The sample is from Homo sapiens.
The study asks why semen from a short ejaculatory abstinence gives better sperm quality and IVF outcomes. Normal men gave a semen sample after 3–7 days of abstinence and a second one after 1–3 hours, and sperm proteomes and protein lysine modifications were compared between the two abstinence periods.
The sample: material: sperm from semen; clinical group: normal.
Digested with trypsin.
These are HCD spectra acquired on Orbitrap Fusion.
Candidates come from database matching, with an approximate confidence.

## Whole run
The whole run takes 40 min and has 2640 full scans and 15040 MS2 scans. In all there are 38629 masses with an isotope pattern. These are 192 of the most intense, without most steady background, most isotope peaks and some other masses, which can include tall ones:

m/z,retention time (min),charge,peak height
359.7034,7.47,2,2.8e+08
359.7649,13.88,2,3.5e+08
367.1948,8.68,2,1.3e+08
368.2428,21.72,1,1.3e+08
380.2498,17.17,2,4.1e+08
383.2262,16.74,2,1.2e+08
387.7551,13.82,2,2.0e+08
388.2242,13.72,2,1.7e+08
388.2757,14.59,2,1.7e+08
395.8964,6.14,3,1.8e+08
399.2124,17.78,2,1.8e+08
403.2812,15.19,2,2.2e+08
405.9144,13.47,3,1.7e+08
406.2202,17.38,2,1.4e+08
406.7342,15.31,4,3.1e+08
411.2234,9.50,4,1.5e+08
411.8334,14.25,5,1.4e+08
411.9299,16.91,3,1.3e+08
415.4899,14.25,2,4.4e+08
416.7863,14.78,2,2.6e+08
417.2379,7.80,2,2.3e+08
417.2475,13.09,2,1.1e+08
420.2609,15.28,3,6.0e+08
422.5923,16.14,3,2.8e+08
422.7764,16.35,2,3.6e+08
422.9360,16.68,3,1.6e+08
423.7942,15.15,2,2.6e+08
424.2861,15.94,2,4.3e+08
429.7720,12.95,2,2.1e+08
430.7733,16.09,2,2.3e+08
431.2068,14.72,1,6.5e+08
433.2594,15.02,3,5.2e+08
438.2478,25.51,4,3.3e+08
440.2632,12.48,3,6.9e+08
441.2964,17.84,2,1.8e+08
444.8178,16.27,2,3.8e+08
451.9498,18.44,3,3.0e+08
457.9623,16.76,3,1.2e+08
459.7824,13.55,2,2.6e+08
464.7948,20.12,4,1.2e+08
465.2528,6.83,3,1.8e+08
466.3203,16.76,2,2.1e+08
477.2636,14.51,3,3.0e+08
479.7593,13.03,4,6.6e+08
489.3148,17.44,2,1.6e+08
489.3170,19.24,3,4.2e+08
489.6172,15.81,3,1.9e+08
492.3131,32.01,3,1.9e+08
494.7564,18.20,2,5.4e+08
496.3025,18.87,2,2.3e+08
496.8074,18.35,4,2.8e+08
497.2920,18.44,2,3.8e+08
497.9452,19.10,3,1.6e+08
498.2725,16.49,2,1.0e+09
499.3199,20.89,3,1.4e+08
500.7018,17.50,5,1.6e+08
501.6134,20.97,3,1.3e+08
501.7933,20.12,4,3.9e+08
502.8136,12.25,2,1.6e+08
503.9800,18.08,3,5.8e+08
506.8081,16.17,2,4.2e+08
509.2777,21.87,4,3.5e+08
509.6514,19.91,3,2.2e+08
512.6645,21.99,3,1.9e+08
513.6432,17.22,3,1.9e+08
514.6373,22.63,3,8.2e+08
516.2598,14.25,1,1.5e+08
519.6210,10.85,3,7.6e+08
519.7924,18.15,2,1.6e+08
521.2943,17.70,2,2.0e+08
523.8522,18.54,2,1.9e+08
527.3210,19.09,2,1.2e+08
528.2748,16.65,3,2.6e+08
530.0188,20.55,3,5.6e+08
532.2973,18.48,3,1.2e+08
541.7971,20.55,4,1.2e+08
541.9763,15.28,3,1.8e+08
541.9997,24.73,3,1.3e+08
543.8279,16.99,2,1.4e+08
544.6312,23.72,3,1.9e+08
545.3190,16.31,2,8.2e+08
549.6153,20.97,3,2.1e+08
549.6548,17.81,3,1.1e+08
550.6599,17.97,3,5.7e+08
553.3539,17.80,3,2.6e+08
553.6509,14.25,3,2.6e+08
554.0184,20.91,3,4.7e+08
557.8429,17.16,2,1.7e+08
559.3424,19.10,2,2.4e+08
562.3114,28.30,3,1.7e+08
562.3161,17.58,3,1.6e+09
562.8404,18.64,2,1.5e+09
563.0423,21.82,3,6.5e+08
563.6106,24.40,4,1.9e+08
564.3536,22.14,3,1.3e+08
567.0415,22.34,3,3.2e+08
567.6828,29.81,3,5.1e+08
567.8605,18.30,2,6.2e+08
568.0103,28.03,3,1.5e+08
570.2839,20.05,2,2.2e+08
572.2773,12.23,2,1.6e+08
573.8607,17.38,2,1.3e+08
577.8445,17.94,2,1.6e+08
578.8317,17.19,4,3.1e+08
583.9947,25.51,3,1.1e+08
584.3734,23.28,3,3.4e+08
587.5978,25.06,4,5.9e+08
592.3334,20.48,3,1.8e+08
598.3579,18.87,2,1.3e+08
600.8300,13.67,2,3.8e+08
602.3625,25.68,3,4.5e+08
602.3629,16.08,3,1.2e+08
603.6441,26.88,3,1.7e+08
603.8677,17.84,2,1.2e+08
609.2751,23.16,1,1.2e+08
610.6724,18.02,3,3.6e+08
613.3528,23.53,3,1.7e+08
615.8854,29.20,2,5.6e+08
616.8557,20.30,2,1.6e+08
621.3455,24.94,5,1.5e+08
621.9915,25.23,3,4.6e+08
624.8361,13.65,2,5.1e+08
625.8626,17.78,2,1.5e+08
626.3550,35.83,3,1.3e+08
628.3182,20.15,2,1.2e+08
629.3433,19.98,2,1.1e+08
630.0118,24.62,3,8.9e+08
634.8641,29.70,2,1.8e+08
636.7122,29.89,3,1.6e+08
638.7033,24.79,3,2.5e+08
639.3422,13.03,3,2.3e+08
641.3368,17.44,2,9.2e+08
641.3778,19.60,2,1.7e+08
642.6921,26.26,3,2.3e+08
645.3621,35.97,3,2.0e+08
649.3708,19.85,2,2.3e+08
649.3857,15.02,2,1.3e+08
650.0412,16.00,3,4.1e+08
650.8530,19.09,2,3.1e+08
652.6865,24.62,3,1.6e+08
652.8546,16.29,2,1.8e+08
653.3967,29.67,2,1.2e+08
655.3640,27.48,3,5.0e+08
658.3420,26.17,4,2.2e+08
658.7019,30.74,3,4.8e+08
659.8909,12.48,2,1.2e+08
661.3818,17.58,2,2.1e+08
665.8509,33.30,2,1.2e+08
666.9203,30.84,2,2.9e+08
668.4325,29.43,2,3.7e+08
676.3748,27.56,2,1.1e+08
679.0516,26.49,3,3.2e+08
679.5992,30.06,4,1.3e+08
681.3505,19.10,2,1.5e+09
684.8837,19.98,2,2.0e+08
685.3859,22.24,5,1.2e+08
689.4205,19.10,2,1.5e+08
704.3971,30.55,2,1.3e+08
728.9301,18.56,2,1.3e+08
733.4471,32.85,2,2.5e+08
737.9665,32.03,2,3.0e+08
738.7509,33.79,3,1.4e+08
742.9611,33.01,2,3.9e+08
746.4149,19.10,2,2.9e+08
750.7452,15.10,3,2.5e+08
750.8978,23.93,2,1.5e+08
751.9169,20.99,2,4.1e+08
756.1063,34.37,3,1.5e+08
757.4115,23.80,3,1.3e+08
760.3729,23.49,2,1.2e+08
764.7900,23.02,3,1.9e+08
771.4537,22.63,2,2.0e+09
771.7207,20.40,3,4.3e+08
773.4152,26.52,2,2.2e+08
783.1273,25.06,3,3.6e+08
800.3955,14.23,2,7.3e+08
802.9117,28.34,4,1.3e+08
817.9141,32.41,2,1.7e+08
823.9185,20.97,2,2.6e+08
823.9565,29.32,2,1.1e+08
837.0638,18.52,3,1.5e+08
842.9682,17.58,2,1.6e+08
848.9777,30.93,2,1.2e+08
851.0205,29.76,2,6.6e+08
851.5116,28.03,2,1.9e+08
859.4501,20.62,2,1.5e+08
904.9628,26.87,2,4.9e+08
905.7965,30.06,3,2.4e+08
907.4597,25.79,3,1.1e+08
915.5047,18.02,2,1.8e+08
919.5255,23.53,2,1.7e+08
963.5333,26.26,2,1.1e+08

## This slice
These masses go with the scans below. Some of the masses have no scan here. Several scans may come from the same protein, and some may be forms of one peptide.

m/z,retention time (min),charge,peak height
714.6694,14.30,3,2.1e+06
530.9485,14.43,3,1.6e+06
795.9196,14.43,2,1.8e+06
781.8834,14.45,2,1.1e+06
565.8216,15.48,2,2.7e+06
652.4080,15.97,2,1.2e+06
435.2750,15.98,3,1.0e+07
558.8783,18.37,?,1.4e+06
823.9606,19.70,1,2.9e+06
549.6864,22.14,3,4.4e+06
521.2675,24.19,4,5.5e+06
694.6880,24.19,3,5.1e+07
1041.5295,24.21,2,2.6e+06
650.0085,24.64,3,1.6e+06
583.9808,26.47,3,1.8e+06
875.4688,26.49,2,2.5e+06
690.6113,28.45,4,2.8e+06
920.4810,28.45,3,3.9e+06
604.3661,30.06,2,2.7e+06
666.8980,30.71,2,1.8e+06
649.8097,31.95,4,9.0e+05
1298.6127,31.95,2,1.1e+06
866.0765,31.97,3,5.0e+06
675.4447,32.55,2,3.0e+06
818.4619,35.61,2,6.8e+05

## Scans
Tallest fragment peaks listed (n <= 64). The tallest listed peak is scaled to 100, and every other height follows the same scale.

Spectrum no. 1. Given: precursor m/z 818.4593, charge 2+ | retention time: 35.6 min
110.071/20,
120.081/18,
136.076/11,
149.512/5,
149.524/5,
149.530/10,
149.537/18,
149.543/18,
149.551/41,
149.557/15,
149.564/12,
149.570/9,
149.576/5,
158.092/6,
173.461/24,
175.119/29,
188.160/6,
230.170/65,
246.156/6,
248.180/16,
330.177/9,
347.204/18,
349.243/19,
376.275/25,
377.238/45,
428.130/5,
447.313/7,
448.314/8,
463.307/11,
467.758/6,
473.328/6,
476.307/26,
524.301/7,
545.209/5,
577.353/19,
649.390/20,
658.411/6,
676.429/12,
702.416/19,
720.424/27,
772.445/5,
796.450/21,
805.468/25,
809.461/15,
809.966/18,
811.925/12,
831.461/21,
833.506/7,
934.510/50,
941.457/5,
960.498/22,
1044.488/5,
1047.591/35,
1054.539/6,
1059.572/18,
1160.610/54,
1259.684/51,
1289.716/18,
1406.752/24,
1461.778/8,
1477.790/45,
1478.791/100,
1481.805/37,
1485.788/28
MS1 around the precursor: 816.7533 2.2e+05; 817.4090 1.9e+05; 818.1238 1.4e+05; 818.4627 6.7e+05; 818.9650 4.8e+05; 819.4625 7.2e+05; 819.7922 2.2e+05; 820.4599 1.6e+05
Proposed peptide: [+229.1629]-FVTVEELLETAR (very high)
Source protein: T-complex protein 11-like protein 1 (TCP11L1, Q9NUJ3)
Marked peaks: immonium F 120.081, y1-NH3 158.092, y1 175.119, whole tag 230.170, y2 246.156, y3-NH3 330.177, y3 347.204, a1 349.243, b1 377.238, a2 448.314, b2 476.307, b3 577.353, b4-H2O 658.411, b4 676.429, y6 702.416, b5 805.468, p-H2O++ 809.461, p-H2O++ 13C 809.966, y7 831.461, b6 934.510, y8 960.498, b7 1047.591, y9 1059.572, y10 1160.610, y11 1259.684, b9 1289.716

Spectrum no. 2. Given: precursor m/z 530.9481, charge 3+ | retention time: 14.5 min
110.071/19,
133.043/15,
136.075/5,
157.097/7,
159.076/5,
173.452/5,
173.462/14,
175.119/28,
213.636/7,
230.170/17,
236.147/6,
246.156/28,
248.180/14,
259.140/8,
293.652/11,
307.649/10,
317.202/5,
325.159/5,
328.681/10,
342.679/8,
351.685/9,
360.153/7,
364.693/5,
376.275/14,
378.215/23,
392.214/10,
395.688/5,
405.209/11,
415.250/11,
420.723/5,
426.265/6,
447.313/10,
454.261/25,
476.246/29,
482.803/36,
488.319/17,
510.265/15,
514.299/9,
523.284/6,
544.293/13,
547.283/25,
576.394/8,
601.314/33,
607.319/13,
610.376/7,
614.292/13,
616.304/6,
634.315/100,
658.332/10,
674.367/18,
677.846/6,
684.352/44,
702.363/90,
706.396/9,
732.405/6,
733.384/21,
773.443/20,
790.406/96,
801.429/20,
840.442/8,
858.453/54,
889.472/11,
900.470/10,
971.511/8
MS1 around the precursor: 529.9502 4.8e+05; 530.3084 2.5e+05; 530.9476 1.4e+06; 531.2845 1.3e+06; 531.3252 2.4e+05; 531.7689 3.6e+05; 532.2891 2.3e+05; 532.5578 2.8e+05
Proposed peptide: [+229.1629]-ANEGTVGVSAATER (very high)
Source protein: Alkaline phosphatase, tissue-nonspecific isozyme (ALPL, P05186)
Marked peaks: internal-VG 157.097, internal-GT 159.076, y1 175.119, whole tag 230.170, y3 405.209, b2 415.250, y4 476.246, b3 544.293, y5 547.283, b4 601.314, y6-H2O 616.304, y6 634.315, a5 674.367, b5-H2O 684.352, b5 702.363, y7 733.384, y8 790.406, b6 801.429, b7-H2O 840.442, b7 858.453, y9 889.472
Apparently also in the isolation window: [+229.1629]-SHC[+57.0215]PGPGTQAGHVVFDAR, charge 4, m/z 531.27; its peaks: y2 246.156, b2 454.261, y5 607.319, b3 614.292, y8 900.470, y9 971.511

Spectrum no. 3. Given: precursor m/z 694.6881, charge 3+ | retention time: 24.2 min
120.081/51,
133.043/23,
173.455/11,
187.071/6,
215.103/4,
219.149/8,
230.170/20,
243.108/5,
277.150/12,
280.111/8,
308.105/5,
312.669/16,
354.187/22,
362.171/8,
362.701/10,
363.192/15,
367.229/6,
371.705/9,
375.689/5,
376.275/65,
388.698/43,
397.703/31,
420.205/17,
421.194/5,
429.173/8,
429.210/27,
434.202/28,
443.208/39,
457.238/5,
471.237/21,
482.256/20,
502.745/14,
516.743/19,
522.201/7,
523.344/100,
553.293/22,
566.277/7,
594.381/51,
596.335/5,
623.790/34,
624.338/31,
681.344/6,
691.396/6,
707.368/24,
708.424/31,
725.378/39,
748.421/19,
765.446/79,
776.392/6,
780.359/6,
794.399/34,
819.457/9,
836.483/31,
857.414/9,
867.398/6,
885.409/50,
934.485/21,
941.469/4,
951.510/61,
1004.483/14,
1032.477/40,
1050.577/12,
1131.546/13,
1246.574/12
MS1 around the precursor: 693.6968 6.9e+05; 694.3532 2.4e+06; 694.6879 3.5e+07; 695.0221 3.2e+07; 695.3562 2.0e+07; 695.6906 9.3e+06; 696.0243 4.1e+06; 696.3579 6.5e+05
Proposed peptide: [+229.1629]-HDAATC[+57.0215]FVDAGNAFK[+229.1629] (very high)
Source protein: Alpha-soluble NSF attachment protein (NAPA, P54920)
Marked peaks: immonium F 120.081, immonium C(cam) 133.043, internal-DA 187.071, internal-VD 215.103, whole tag 230.170, internal-AGN 243.108, b3++ 277.150, internal-C[+57.0215]F-CO 280.111, internal-C[+57.0215]F 308.105, b4++ 312.669, b5-H2O++ 354.187, internal-FVD 362.171, b5++ 363.192, b1 367.229, y1 376.275, b6-H2O++ 434.202, b6++ 443.208, b2 482.256, b7++ 516.743, internal-C[+57.0215]FVD 522.201, y2 523.344, b3 553.293, b8++ 566.277, y3 594.381, b9++ 623.790, y4-NH3 691.396, b5-H2O 707.368, y4 708.424, b5 725.378, y5-NH3 748.421, y5 765.446, b13++ 780.359, y6-NH3 819.457, y6 836.483, a6 857.414, b6-H2O 867.398, b6 885.409, y7-NH3 934.485, y7 951.510, a7 1004.483, b7 1032.477, y8 1050.577, b8 1131.546, b9 1246.574

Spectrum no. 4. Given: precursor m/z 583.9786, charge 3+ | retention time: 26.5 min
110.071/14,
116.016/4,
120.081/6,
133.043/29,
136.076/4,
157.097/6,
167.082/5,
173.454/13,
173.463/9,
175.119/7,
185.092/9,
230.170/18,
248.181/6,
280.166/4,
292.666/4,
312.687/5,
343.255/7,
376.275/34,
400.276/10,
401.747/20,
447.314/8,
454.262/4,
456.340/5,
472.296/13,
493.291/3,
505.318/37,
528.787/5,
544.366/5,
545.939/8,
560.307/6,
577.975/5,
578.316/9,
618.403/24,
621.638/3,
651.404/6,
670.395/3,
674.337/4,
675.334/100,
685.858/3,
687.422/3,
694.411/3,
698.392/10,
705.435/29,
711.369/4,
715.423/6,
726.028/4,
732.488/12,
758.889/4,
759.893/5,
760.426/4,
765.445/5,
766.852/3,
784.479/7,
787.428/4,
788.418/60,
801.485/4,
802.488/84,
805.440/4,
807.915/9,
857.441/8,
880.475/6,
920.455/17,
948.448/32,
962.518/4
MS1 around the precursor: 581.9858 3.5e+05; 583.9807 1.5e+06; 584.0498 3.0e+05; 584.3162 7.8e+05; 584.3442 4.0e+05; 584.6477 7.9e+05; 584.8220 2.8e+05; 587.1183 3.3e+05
Proposed peptide: [+229.1629]-GLC[+57.0215]DLC[+57.0215]PSLEK[+229.1629] (very high)
Source protein: WD repeat domain phosphoinositide-interacting protein 4 (WDR45, Q9Y484)
Marked peaks: immonium C(cam) 133.043, internal-PS-CO 157.097, internal-PS-H2O 167.082, internal-PS 185.092, whole tag 230.170, y1 376.275, b2 400.276, y5++ 401.747, y2 505.318, b3 560.307, p-H2O+++ 577.975, y3 618.403, b4 675.334, y4-H2O 687.422, y4 705.435, a5 760.426, y5-H2O 784.479, b5 788.418, y5 802.488, a6 920.455, b6 948.448, y6 962.518

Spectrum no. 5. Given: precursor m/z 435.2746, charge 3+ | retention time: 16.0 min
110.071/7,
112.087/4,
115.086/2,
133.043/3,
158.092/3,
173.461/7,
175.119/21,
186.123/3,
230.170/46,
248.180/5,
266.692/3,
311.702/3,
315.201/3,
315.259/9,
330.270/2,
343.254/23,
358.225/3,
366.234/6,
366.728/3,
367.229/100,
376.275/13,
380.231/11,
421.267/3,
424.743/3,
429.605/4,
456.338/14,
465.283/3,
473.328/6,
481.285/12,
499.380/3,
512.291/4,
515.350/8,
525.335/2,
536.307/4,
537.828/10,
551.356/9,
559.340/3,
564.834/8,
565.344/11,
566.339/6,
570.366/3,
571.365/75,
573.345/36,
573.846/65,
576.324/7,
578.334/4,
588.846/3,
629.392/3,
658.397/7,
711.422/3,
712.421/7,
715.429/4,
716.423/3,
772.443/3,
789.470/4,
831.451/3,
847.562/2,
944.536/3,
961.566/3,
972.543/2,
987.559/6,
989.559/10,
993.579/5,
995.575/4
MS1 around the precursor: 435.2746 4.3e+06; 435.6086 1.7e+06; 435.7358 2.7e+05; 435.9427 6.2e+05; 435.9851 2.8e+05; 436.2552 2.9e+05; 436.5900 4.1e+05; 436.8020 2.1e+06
Proposed peptide: [+229.1629]-ILDSNK[+229.1629]R (very high)
Source protein: Transportin-1 (TNPO1, Q92973)
Marked peaks: immonium R-NH3 112.087, y1-NH3 158.092, y1 175.119, whole tag 230.170, y2++ 266.692, y3-NH3++ 315.201, a1 315.259, b1 343.254, y4-H2O++ 358.225, y4++ 367.229, y5++ 424.743, b2 456.338, y6++ 481.285, y2-NH3 515.350, internal-SNK[+229.1629] 559.340, b3 571.365, y3-NH3 629.392, b4 658.397, y4-NH3 716.423, b5 772.443, y5-NH3 831.451, y6-NH3 944.536, y6 961.566

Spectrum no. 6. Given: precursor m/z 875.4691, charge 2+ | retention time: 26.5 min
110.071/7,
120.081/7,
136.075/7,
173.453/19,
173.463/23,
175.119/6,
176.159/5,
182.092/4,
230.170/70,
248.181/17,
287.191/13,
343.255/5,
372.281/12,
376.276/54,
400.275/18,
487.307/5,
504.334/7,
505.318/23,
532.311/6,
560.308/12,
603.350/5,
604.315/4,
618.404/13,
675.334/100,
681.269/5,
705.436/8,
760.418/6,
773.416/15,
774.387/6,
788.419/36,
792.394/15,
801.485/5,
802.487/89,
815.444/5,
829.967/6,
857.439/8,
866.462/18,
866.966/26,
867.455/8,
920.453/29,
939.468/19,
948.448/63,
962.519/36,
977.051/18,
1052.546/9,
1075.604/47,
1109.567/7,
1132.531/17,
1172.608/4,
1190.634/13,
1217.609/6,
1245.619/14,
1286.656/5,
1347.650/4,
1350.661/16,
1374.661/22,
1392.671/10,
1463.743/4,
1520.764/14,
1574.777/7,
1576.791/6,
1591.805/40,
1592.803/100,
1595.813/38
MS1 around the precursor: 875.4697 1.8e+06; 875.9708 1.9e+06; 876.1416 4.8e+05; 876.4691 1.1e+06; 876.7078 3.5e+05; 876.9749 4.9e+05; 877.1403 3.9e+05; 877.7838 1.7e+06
The same neutral mass as scan 4, at another charge and at about the same time. The peaks in common include scan 4's b5, b6, y1, y2, y3, y4, y5 and y6.
Proposed peptide: [+229.1629]-GLC[+57.0215]DLC[+57.0215]PSLEK[+229.1629] (very high)
Source protein: WD repeat domain phosphoinositide-interacting protein 4 (WDR45, Q9Y484)
Marked peaks: whole tag 230.170, b1 287.191, a2 372.281, y1 376.276, b2 400.275, y2-H2O 487.307, y2 505.318, a3 532.311, b3 560.308, y3 618.404, b4 675.334, y4 705.436, a5 760.418, b5 788.419, y5 802.487, p-H2O++ 866.462, p-H2O++ 13C 866.966, a6 920.453, b6 948.448, y6 962.519, y7 1075.604, b8 1132.531, y8 1190.634, b9 1245.619, y9 1350.661, b10 1374.661, y10 1463.743

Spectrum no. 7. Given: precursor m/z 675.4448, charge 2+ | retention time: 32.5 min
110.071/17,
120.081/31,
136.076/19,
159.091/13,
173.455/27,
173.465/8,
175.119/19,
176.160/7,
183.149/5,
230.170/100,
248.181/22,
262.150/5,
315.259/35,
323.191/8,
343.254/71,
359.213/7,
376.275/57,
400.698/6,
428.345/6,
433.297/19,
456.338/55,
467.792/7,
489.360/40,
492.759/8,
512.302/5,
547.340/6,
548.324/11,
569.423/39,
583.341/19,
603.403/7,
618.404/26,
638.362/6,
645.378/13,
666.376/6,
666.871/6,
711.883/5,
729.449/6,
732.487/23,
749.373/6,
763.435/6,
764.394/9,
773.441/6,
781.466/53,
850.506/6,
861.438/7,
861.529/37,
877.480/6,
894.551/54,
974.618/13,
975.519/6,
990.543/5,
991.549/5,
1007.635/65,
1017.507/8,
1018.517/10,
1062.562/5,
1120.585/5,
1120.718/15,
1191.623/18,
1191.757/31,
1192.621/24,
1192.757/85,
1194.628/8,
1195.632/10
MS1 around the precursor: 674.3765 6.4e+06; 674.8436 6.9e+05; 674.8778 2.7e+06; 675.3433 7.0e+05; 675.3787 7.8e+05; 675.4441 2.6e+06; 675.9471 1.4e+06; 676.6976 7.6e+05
Proposed peptide: [+229.1629]-IILYELK[+229.1629] (very high)
Source protein: Voltage-gated chloride channel TMC4 (TMC4, Q7Z404)
Marked peaks: immonium Y 136.076, whole tag 230.170, a1 315.259, b1 343.254, y1 376.275, a2 428.345, b2 456.338, y2 489.360, b3 569.423, y3 618.404, b4 732.487, y4 781.466, b5 861.529, y5 894.551, b6 974.618, y6 1007.635

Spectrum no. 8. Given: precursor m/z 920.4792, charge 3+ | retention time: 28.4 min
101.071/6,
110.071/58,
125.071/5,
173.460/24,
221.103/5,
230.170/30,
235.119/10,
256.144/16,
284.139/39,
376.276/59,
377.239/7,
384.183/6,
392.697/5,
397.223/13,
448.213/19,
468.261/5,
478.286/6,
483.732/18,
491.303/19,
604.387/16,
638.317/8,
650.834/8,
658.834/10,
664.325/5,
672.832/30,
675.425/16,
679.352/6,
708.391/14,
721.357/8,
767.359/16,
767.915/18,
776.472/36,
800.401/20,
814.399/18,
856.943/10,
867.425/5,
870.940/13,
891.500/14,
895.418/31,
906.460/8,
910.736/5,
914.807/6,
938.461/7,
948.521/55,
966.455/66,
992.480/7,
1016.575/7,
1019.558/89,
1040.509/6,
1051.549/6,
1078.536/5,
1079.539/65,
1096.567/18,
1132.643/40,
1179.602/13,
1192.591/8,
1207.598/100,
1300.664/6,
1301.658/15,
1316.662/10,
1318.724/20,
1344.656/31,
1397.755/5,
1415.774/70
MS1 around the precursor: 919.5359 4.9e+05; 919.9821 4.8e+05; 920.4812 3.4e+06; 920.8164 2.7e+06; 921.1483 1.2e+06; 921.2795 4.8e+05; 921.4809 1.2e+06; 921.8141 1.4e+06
Proposed peptide: [+229.1629]-FTC[+57.0215]EQALQHPWIAGDTALDK[+229.1629] (very high)
Source protein: Calcium/calmodulin-dependent protein kinase type 1 (CAMK1, Q14012)
Marked peaks: immonium Q 101.071, immonium H 110.071, whole tag 230.170, internal-HP 235.119, internal-PW-CO 256.144, internal-PW 284.139, y1 376.276, b1 377.239, internal-PWI 397.223, internal-PWIA 468.261, b2 478.286, y2 491.303, y3 604.387, b3 638.317, b9-NH3++ 664.325, b9++ 672.832, y4 675.425, y11++ 708.391, b10++ 721.357, b4 767.359, y12-H2O++ 767.915, y5 776.472, b11++ 814.399, a5 867.425, b12++ 870.940, y6 891.500, b5 895.418, b13++ 906.460, p-NH3+++ 914.807, a6 938.461, y7 948.521, b6 966.455, b15++ 992.480, y8 1019.558, a7 1051.549, b7 1079.539, y9 1132.643, a8 1179.602, b19++ 1192.591, b8 1207.598, a9 1316.662, y10 1318.724, b9 1344.656, y11-H2O 1397.755, y11 1415.774

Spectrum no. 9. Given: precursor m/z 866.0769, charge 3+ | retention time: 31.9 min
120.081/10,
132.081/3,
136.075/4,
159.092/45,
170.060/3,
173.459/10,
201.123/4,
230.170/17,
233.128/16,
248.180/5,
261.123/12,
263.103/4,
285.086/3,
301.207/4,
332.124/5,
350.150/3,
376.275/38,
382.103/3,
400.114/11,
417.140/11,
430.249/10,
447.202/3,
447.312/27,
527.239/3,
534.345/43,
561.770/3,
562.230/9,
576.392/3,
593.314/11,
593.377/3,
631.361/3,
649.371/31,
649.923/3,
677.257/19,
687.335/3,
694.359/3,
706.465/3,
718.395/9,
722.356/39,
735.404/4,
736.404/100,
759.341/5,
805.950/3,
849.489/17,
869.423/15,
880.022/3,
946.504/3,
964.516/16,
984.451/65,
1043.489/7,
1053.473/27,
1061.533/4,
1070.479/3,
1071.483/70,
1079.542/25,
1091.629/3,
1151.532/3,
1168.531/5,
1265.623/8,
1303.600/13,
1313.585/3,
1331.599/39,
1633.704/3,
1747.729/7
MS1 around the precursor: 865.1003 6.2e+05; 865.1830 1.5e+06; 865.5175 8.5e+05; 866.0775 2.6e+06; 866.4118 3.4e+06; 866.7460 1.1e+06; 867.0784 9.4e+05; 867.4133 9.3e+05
Proposed peptide: [+229.1629]-AEYEFDSPYWDDISDSAK[+229.1629] (very high)
Source protein: Calcium/calmodulin-dependent protein kinase type 1 (CAMK1, Q14012) (or a close relative)
Marked peaks: immonium F 120.081, immonium Y 136.075, immonium W 159.092, internal-IS 201.123, whole tag 230.170, internal-PY-CO 233.128, internal-PY 261.123, internal-FD 263.103, b1 301.207, internal-YW 350.150, y1 376.275, internal-WDD 417.140, b2 430.249, internal-PYW 447.202, y2 447.312, y3 534.345, internal-PYWD 562.230, b3 593.314, y4-H2O 631.361, y4 649.371, internal-PYWDD 677.257, a4 694.359, y5-H2O 718.395, b4 722.356, y5 736.404, y6 849.489, b5 869.423, y7-H2O 946.504, y7 964.516, b6 984.451, a7 1043.489, b7-H2O 1053.473, y8-H2O 1061.533, b7 1071.483, y8 1079.542, b8 1168.531, y9 1265.623, a9 1303.600, b9-H2O 1313.585, b9 1331.599, b12 1747.729

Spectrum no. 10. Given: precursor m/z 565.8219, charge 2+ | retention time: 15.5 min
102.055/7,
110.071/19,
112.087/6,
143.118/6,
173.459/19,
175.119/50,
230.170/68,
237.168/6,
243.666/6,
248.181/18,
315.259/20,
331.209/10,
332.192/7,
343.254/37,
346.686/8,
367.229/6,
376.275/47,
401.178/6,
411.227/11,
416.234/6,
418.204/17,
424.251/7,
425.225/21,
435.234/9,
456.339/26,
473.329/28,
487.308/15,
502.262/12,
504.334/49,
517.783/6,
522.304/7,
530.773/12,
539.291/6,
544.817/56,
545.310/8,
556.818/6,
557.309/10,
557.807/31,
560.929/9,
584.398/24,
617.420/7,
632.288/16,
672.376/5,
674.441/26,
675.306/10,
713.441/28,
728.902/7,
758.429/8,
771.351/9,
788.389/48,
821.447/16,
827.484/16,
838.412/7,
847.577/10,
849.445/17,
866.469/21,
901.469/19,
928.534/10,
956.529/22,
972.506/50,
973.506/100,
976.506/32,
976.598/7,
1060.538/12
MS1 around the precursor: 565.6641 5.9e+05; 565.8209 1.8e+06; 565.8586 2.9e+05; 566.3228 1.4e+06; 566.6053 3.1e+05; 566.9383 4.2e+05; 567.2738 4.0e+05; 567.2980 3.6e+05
Proposed peptide: [+229.1629]-IIQENER (moderate) / [+229.1629]-LLQEENR (very low)
Another sequence also explains some of the peaks.
Source protein: FK506-binding protein 15 (FKBP15, Q5T1M5), if the peptide is right
Marked peaks (first sequence): immonium E 102.055, immonium R-NH3 112.087, y1 175.119, whole tag 230.170, a1 315.259, b1 343.254, y3-NH3 401.178, y3 418.204, b2 456.339, p-H2O++ 556.818, p-NH3++ 557.309, b3 584.398, y5 675.306, b4 713.441, y6 788.389, b5 827.484, a6 928.534, b6 956.529

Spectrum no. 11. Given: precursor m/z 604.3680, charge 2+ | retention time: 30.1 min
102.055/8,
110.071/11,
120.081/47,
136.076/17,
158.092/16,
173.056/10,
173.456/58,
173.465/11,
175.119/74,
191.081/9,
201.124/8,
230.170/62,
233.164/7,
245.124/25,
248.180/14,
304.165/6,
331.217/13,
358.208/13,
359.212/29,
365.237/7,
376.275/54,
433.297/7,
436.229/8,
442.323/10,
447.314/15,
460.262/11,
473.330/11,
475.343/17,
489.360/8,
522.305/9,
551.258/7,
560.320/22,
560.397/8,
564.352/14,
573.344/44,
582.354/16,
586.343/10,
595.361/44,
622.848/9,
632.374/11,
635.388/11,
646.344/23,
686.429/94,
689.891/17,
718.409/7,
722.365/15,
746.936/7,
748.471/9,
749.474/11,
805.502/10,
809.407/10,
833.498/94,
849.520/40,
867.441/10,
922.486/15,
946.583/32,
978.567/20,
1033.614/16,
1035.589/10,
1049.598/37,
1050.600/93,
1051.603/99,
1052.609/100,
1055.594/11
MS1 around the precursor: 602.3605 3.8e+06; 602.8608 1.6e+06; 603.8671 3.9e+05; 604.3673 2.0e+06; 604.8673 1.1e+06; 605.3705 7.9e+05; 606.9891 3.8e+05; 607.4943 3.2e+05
Proposed peptide: [+229.1629]-ETLLFLSR (very high)
Source protein: Coiled-coil domain-containing protein 81 (CCDC81, Q6ZN84)
Marked peaks: immonium E 102.055, immonium F 120.081, y1-NH3 158.092, y1 175.119, whole tag 230.170, y2-NH3 245.124, a1 331.217, y3-NH3 358.208, b1 359.212, b2 460.262, y4 522.305, b3 573.344, p-H2O++ 595.361, y5 635.388, b4 686.429, y6 748.471, a5 805.502, b5 833.498, y7 849.520, b6 946.583, b7 1033.614
Apparently also in the isolation window: [+229.1629]-LMGDYLLR, charge 2, m/z 605.35; its peaks: y4 564.352, b4 646.344, b5 809.407, y7 867.441, b6 922.486

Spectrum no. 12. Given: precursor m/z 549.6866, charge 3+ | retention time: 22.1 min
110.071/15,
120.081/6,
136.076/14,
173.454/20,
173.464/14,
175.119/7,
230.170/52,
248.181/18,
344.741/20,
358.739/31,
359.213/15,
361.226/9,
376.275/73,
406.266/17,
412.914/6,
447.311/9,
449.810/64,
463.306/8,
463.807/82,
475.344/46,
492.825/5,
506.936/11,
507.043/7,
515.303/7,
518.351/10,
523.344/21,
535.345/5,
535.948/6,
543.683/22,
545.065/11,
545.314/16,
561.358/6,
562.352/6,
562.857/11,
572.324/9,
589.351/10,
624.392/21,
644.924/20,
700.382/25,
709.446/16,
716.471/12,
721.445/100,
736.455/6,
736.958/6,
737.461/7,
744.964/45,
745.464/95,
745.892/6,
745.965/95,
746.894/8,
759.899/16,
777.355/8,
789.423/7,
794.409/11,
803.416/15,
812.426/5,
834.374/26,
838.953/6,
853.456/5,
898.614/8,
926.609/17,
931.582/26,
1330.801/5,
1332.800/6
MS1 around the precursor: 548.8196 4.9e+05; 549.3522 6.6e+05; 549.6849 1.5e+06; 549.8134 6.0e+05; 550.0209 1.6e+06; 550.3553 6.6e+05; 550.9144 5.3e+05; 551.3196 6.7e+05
Proposed peptide: [+229.1629]-EK[+229.1629]PLPTFK[+229.1629] (very high)
Source protein: Putative PIP5K1A and PSMD4-like protein (PIPSL, A2A3N6) (or a close relative)
Marked peaks: immonium F 120.081, whole tag 230.170, b2++ 358.739, b1 359.213, y4++ 361.226, y1 376.275, b4++ 463.807, y2 523.344, p-H2O+++ 543.683, b6++ 562.857, y3 624.392, y7++ 644.924, b2 716.471, y4 721.445, a4 898.614, b4 926.609, y6 931.582

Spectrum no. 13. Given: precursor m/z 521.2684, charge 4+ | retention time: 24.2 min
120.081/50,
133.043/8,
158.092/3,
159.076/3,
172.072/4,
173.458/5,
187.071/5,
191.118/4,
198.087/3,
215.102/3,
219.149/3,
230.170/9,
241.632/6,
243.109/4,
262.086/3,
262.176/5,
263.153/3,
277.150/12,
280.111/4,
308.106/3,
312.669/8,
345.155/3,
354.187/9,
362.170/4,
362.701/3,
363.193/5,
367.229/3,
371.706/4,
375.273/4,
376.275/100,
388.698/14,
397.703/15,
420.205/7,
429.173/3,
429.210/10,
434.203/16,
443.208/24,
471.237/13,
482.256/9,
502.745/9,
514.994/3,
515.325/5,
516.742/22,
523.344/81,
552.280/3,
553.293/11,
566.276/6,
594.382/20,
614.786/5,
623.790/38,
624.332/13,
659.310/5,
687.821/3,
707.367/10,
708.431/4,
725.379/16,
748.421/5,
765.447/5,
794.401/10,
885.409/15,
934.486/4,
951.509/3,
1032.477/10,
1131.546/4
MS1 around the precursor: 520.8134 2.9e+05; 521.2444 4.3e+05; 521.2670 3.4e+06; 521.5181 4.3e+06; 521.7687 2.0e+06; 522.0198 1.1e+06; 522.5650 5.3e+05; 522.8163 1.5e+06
Same neutral mass as scan 3, at another charge and at about the same time. Shared peaks include that scan's b8++, b9++, y1, y2, y3, y4, y5 and y7.
Proposed peptide: [+229.1629]-HDAATC[+57.0215]FVDAGNAFK[+229.1629] (very high)
Source protein: Alpha-soluble NSF attachment protein (NAPA, P54920)
Marked peaks: immonium F 120.081, immonium C(cam) 133.043, internal-DA-CO 159.076, internal-GN 172.072, internal-DA 187.071, internal-VD 215.102, whole tag 230.170, b2++ 241.632, internal-AGN 243.109, internal-TC[+57.0215] 262.086, y2++ 262.176, b3++ 277.150, internal-C[+57.0215]F-CO 280.111, internal-C[+57.0215]F 308.106, b4++ 312.669, b5-H2O++ 354.187, internal-FVD 362.170, b5++ 363.193, b1 367.229, y1 376.275, b6-H2O++ 434.203, b6++ 443.208, b2 482.256, b7++ 516.742, y2 523.344, b3 553.293, b8++ 566.276, y3 594.382, b9-H2O++ 614.786, b9++ 623.790, b4 624.332, b10++ 659.310, b11++ 687.821, b5-H2O 707.367, y4 708.431, b5 725.379, y5-NH3 748.421, y5 765.447, b6 885.409, y7-NH3 934.486, y7 951.509, b7 1032.477, b8 1131.546

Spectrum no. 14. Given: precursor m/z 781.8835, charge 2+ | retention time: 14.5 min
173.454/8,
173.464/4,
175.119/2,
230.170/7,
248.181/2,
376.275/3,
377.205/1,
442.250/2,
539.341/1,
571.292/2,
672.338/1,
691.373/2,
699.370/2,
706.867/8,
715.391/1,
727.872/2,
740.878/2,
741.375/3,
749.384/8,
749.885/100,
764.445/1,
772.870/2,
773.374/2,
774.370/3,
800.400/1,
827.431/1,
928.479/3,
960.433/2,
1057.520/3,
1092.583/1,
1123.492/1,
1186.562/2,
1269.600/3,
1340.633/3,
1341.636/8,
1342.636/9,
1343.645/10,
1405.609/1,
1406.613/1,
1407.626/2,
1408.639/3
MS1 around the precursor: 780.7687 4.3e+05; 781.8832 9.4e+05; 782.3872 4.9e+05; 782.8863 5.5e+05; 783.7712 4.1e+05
Proposed peptide: [+229.1629]-M[+15.9949]EETQC[+57.0215]YK[+229.1629] (high)
Source protein: Coiled-coil domain-containing protein 81 (CCDC81, Q6ZN84)
Marked peaks: whole tag 230.170, y1 376.275, b1 377.205, b2-CH4SO 442.250, y2 539.341, b3-CH4SO 571.292, b4-CH4SO 672.338, y3 699.370, p-CH4SO++ 749.885, p-H2O++ 772.870, p-NH3++ 773.374, b5-CH4SO 800.400, y4 827.431, y5 928.479, b6-CH4SO 960.433, y6 1057.520, b7-CH4SO 1123.492, y7 1186.562

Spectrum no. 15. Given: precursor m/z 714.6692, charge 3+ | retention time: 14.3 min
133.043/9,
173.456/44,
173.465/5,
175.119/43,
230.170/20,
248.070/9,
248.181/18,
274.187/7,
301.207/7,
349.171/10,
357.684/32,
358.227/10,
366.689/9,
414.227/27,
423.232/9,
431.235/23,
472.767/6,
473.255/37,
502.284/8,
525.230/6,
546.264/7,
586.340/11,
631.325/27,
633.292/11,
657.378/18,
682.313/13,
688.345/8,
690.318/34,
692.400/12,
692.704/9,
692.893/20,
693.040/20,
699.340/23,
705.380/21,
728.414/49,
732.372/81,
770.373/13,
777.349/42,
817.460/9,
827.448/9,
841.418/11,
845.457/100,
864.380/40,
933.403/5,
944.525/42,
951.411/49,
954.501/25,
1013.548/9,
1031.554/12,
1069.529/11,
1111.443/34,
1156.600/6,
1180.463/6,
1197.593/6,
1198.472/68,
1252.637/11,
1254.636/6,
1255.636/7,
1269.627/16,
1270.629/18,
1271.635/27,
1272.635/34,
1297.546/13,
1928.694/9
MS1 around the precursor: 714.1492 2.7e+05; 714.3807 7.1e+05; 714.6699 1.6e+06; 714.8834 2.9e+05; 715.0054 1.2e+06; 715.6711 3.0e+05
Proposed peptide: [+229.1629]-ASNETLVSC[+57.0215]SSSGSDQQR (very high)
Source protein: Spermatogenesis-associated protein 33 (SPATA33, Q96N06)
Marked peaks: immonium C(cam) 133.043, y1 175.119, whole tag 230.170, internal-SC[+57.0215] 248.070, b1 301.207, y3 431.235, b3 502.284, y4 546.264, b4 631.325, y5 633.292, y6 690.318, b5 732.372, y7 777.349, a6 817.460, b6-H2O 827.448, b6 845.457, y8 864.380, y9-H2O 933.403, b7 944.525, y9 951.411, b8-H2O 1013.548, b8 1031.554, y10 1111.443, y11-H2O 1180.463, y11 1198.472, y12 1297.546

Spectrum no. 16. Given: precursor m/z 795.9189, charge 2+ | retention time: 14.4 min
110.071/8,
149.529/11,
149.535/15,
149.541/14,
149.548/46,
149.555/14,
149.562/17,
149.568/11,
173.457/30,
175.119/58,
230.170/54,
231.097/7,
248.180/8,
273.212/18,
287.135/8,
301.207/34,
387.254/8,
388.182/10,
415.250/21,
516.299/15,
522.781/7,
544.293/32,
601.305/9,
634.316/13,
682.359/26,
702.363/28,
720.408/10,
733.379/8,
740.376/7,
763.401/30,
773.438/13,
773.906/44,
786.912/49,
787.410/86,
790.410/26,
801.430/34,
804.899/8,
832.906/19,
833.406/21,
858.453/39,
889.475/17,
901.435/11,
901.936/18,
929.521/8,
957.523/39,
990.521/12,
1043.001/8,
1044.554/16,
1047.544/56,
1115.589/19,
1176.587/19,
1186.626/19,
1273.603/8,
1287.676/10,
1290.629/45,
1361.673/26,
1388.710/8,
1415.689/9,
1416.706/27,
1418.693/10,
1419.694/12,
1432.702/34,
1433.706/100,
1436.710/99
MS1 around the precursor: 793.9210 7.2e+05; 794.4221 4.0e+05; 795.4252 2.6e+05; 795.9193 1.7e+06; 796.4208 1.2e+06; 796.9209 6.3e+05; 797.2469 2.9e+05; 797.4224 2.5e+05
The same neutral mass as scan 2, in a different charge state and at about the same time. The peaks in common include scan 2's b5, b6, b7, y1, y6, y7, y8 and y9.
Proposed peptide: [+229.1629]-ANEGTVGVSAATER (very high)
Source protein: Alkaline phosphatase, tissue-nonspecific isozyme (ALPL, P05186)
Marked peaks: y1 175.119, whole tag 230.170, internal-TE 231.097, a1 273.212, y2-NH3 287.135, b1 301.207, a2 387.254, y3-NH3 388.182, b2 415.250, a3 516.299, b3 544.293, y6 634.316, b5 702.363, y7 733.379, a6 773.438, p-H2O++ 786.912, p-NH3++ 787.410, y8 790.410, b6 801.430, b7 858.453, y9 889.475, a8 929.521, b8 957.523, y10 990.521, b9 1044.554, y11 1047.544, b10 1115.589, y12 1176.587, b11 1186.626, y13-NH3 1273.603, b12 1287.676, y13 1290.629, b13 1416.706

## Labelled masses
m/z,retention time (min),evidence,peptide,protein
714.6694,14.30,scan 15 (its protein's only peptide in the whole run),[+229.1629]-ASNETLVSC[+57.0215]SSSGSDQQR,SPATA33 (rests on one peptide)
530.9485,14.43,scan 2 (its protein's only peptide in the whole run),[+229.1629]-ANEGTVGVSAATER,ALPL (rests on one peptide)
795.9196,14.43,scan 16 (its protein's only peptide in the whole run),[+229.1629]-ANEGTVGVSAATER,ALPL (rests on one peptide)
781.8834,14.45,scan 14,[+229.1629]-M[+15.9949]EETQC[+57.0215]YK[+229.1629],CCDC81
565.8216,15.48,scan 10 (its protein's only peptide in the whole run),[+229.1629]-IIQENER (uncertain),"FKBP15, if the peptide is right (rests on one peptide)"
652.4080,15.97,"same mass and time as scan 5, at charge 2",[+229.1629]-ILDSNK[+229.1629]R,TNPO1
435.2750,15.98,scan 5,[+229.1629]-ILDSNK[+229.1629]R,TNPO1
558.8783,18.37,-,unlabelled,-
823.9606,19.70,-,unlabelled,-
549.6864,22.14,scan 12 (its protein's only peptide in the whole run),[+229.1629]-EK[+229.1629]PLPTFK[+229.1629],PIPSL (or a close relative) (rests on one peptide)
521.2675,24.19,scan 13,[+229.1629]-HDAATC[+57.0215]FVDAGNAFK[+229.1629],NAPA
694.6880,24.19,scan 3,[+229.1629]-HDAATC[+57.0215]FVDAGNAFK[+229.1629],NAPA
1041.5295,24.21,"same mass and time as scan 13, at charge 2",[+229.1629]-HDAATC[+57.0215]FVDAGNAFK[+229.1629],NAPA
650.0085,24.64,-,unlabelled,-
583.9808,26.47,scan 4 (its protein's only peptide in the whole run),[+229.1629]-GLC[+57.0215]DLC[+57.0215]PSLEK[+229.1629],WDR45 (rests on one peptide)
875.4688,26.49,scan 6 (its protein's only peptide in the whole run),[+229.1629]-GLC[+57.0215]DLC[+57.0215]PSLEK[+229.1629],WDR45 (rests on one peptide)
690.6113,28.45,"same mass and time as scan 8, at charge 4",[+229.1629]-FTC[+57.0215]EQALQHPWIAGDTALDK[+229.1629],CAMK1
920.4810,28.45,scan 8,[+229.1629]-FTC[+57.0215]EQALQHPWIAGDTALDK[+229.1629],CAMK1
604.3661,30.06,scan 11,[+229.1629]-ETLLFLSR,CCDC81
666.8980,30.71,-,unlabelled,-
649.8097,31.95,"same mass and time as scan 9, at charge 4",[+229.1629]-AEYEFDSPYWDDISDSAK[+229.1629],CAMK1 (or a close relative)
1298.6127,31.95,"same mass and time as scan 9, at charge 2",[+229.1629]-AEYEFDSPYWDDISDSAK[+229.1629],CAMK1 (or a close relative)
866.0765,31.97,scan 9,[+229.1629]-AEYEFDSPYWDDISDSAK[+229.1629],CAMK1 (or a close relative)
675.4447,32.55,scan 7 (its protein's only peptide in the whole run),[+229.1629]-IILYELK[+229.1629],TMC4 (rests on one peptide)
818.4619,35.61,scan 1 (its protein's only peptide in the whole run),[+229.1629]-FVTVEELLETAR,TCP11L1 (rests on one peptide)

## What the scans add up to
- Scans 8 and 9: 2 peptides of Calcium/calmodulin-dependent protein kinase type 1 (CAMK1, Q14012). These scans cover residues 233-250 and 265-284 of its 370 residues. 1 of the peptides could also come from a close relative.
- Scans 11 and 14: 2 peptides of Coiled-coil domain-containing protein 81 (CCDC81, Q6ZN84). These scans cover residues 129-136 and 477-484 of its 652 residues.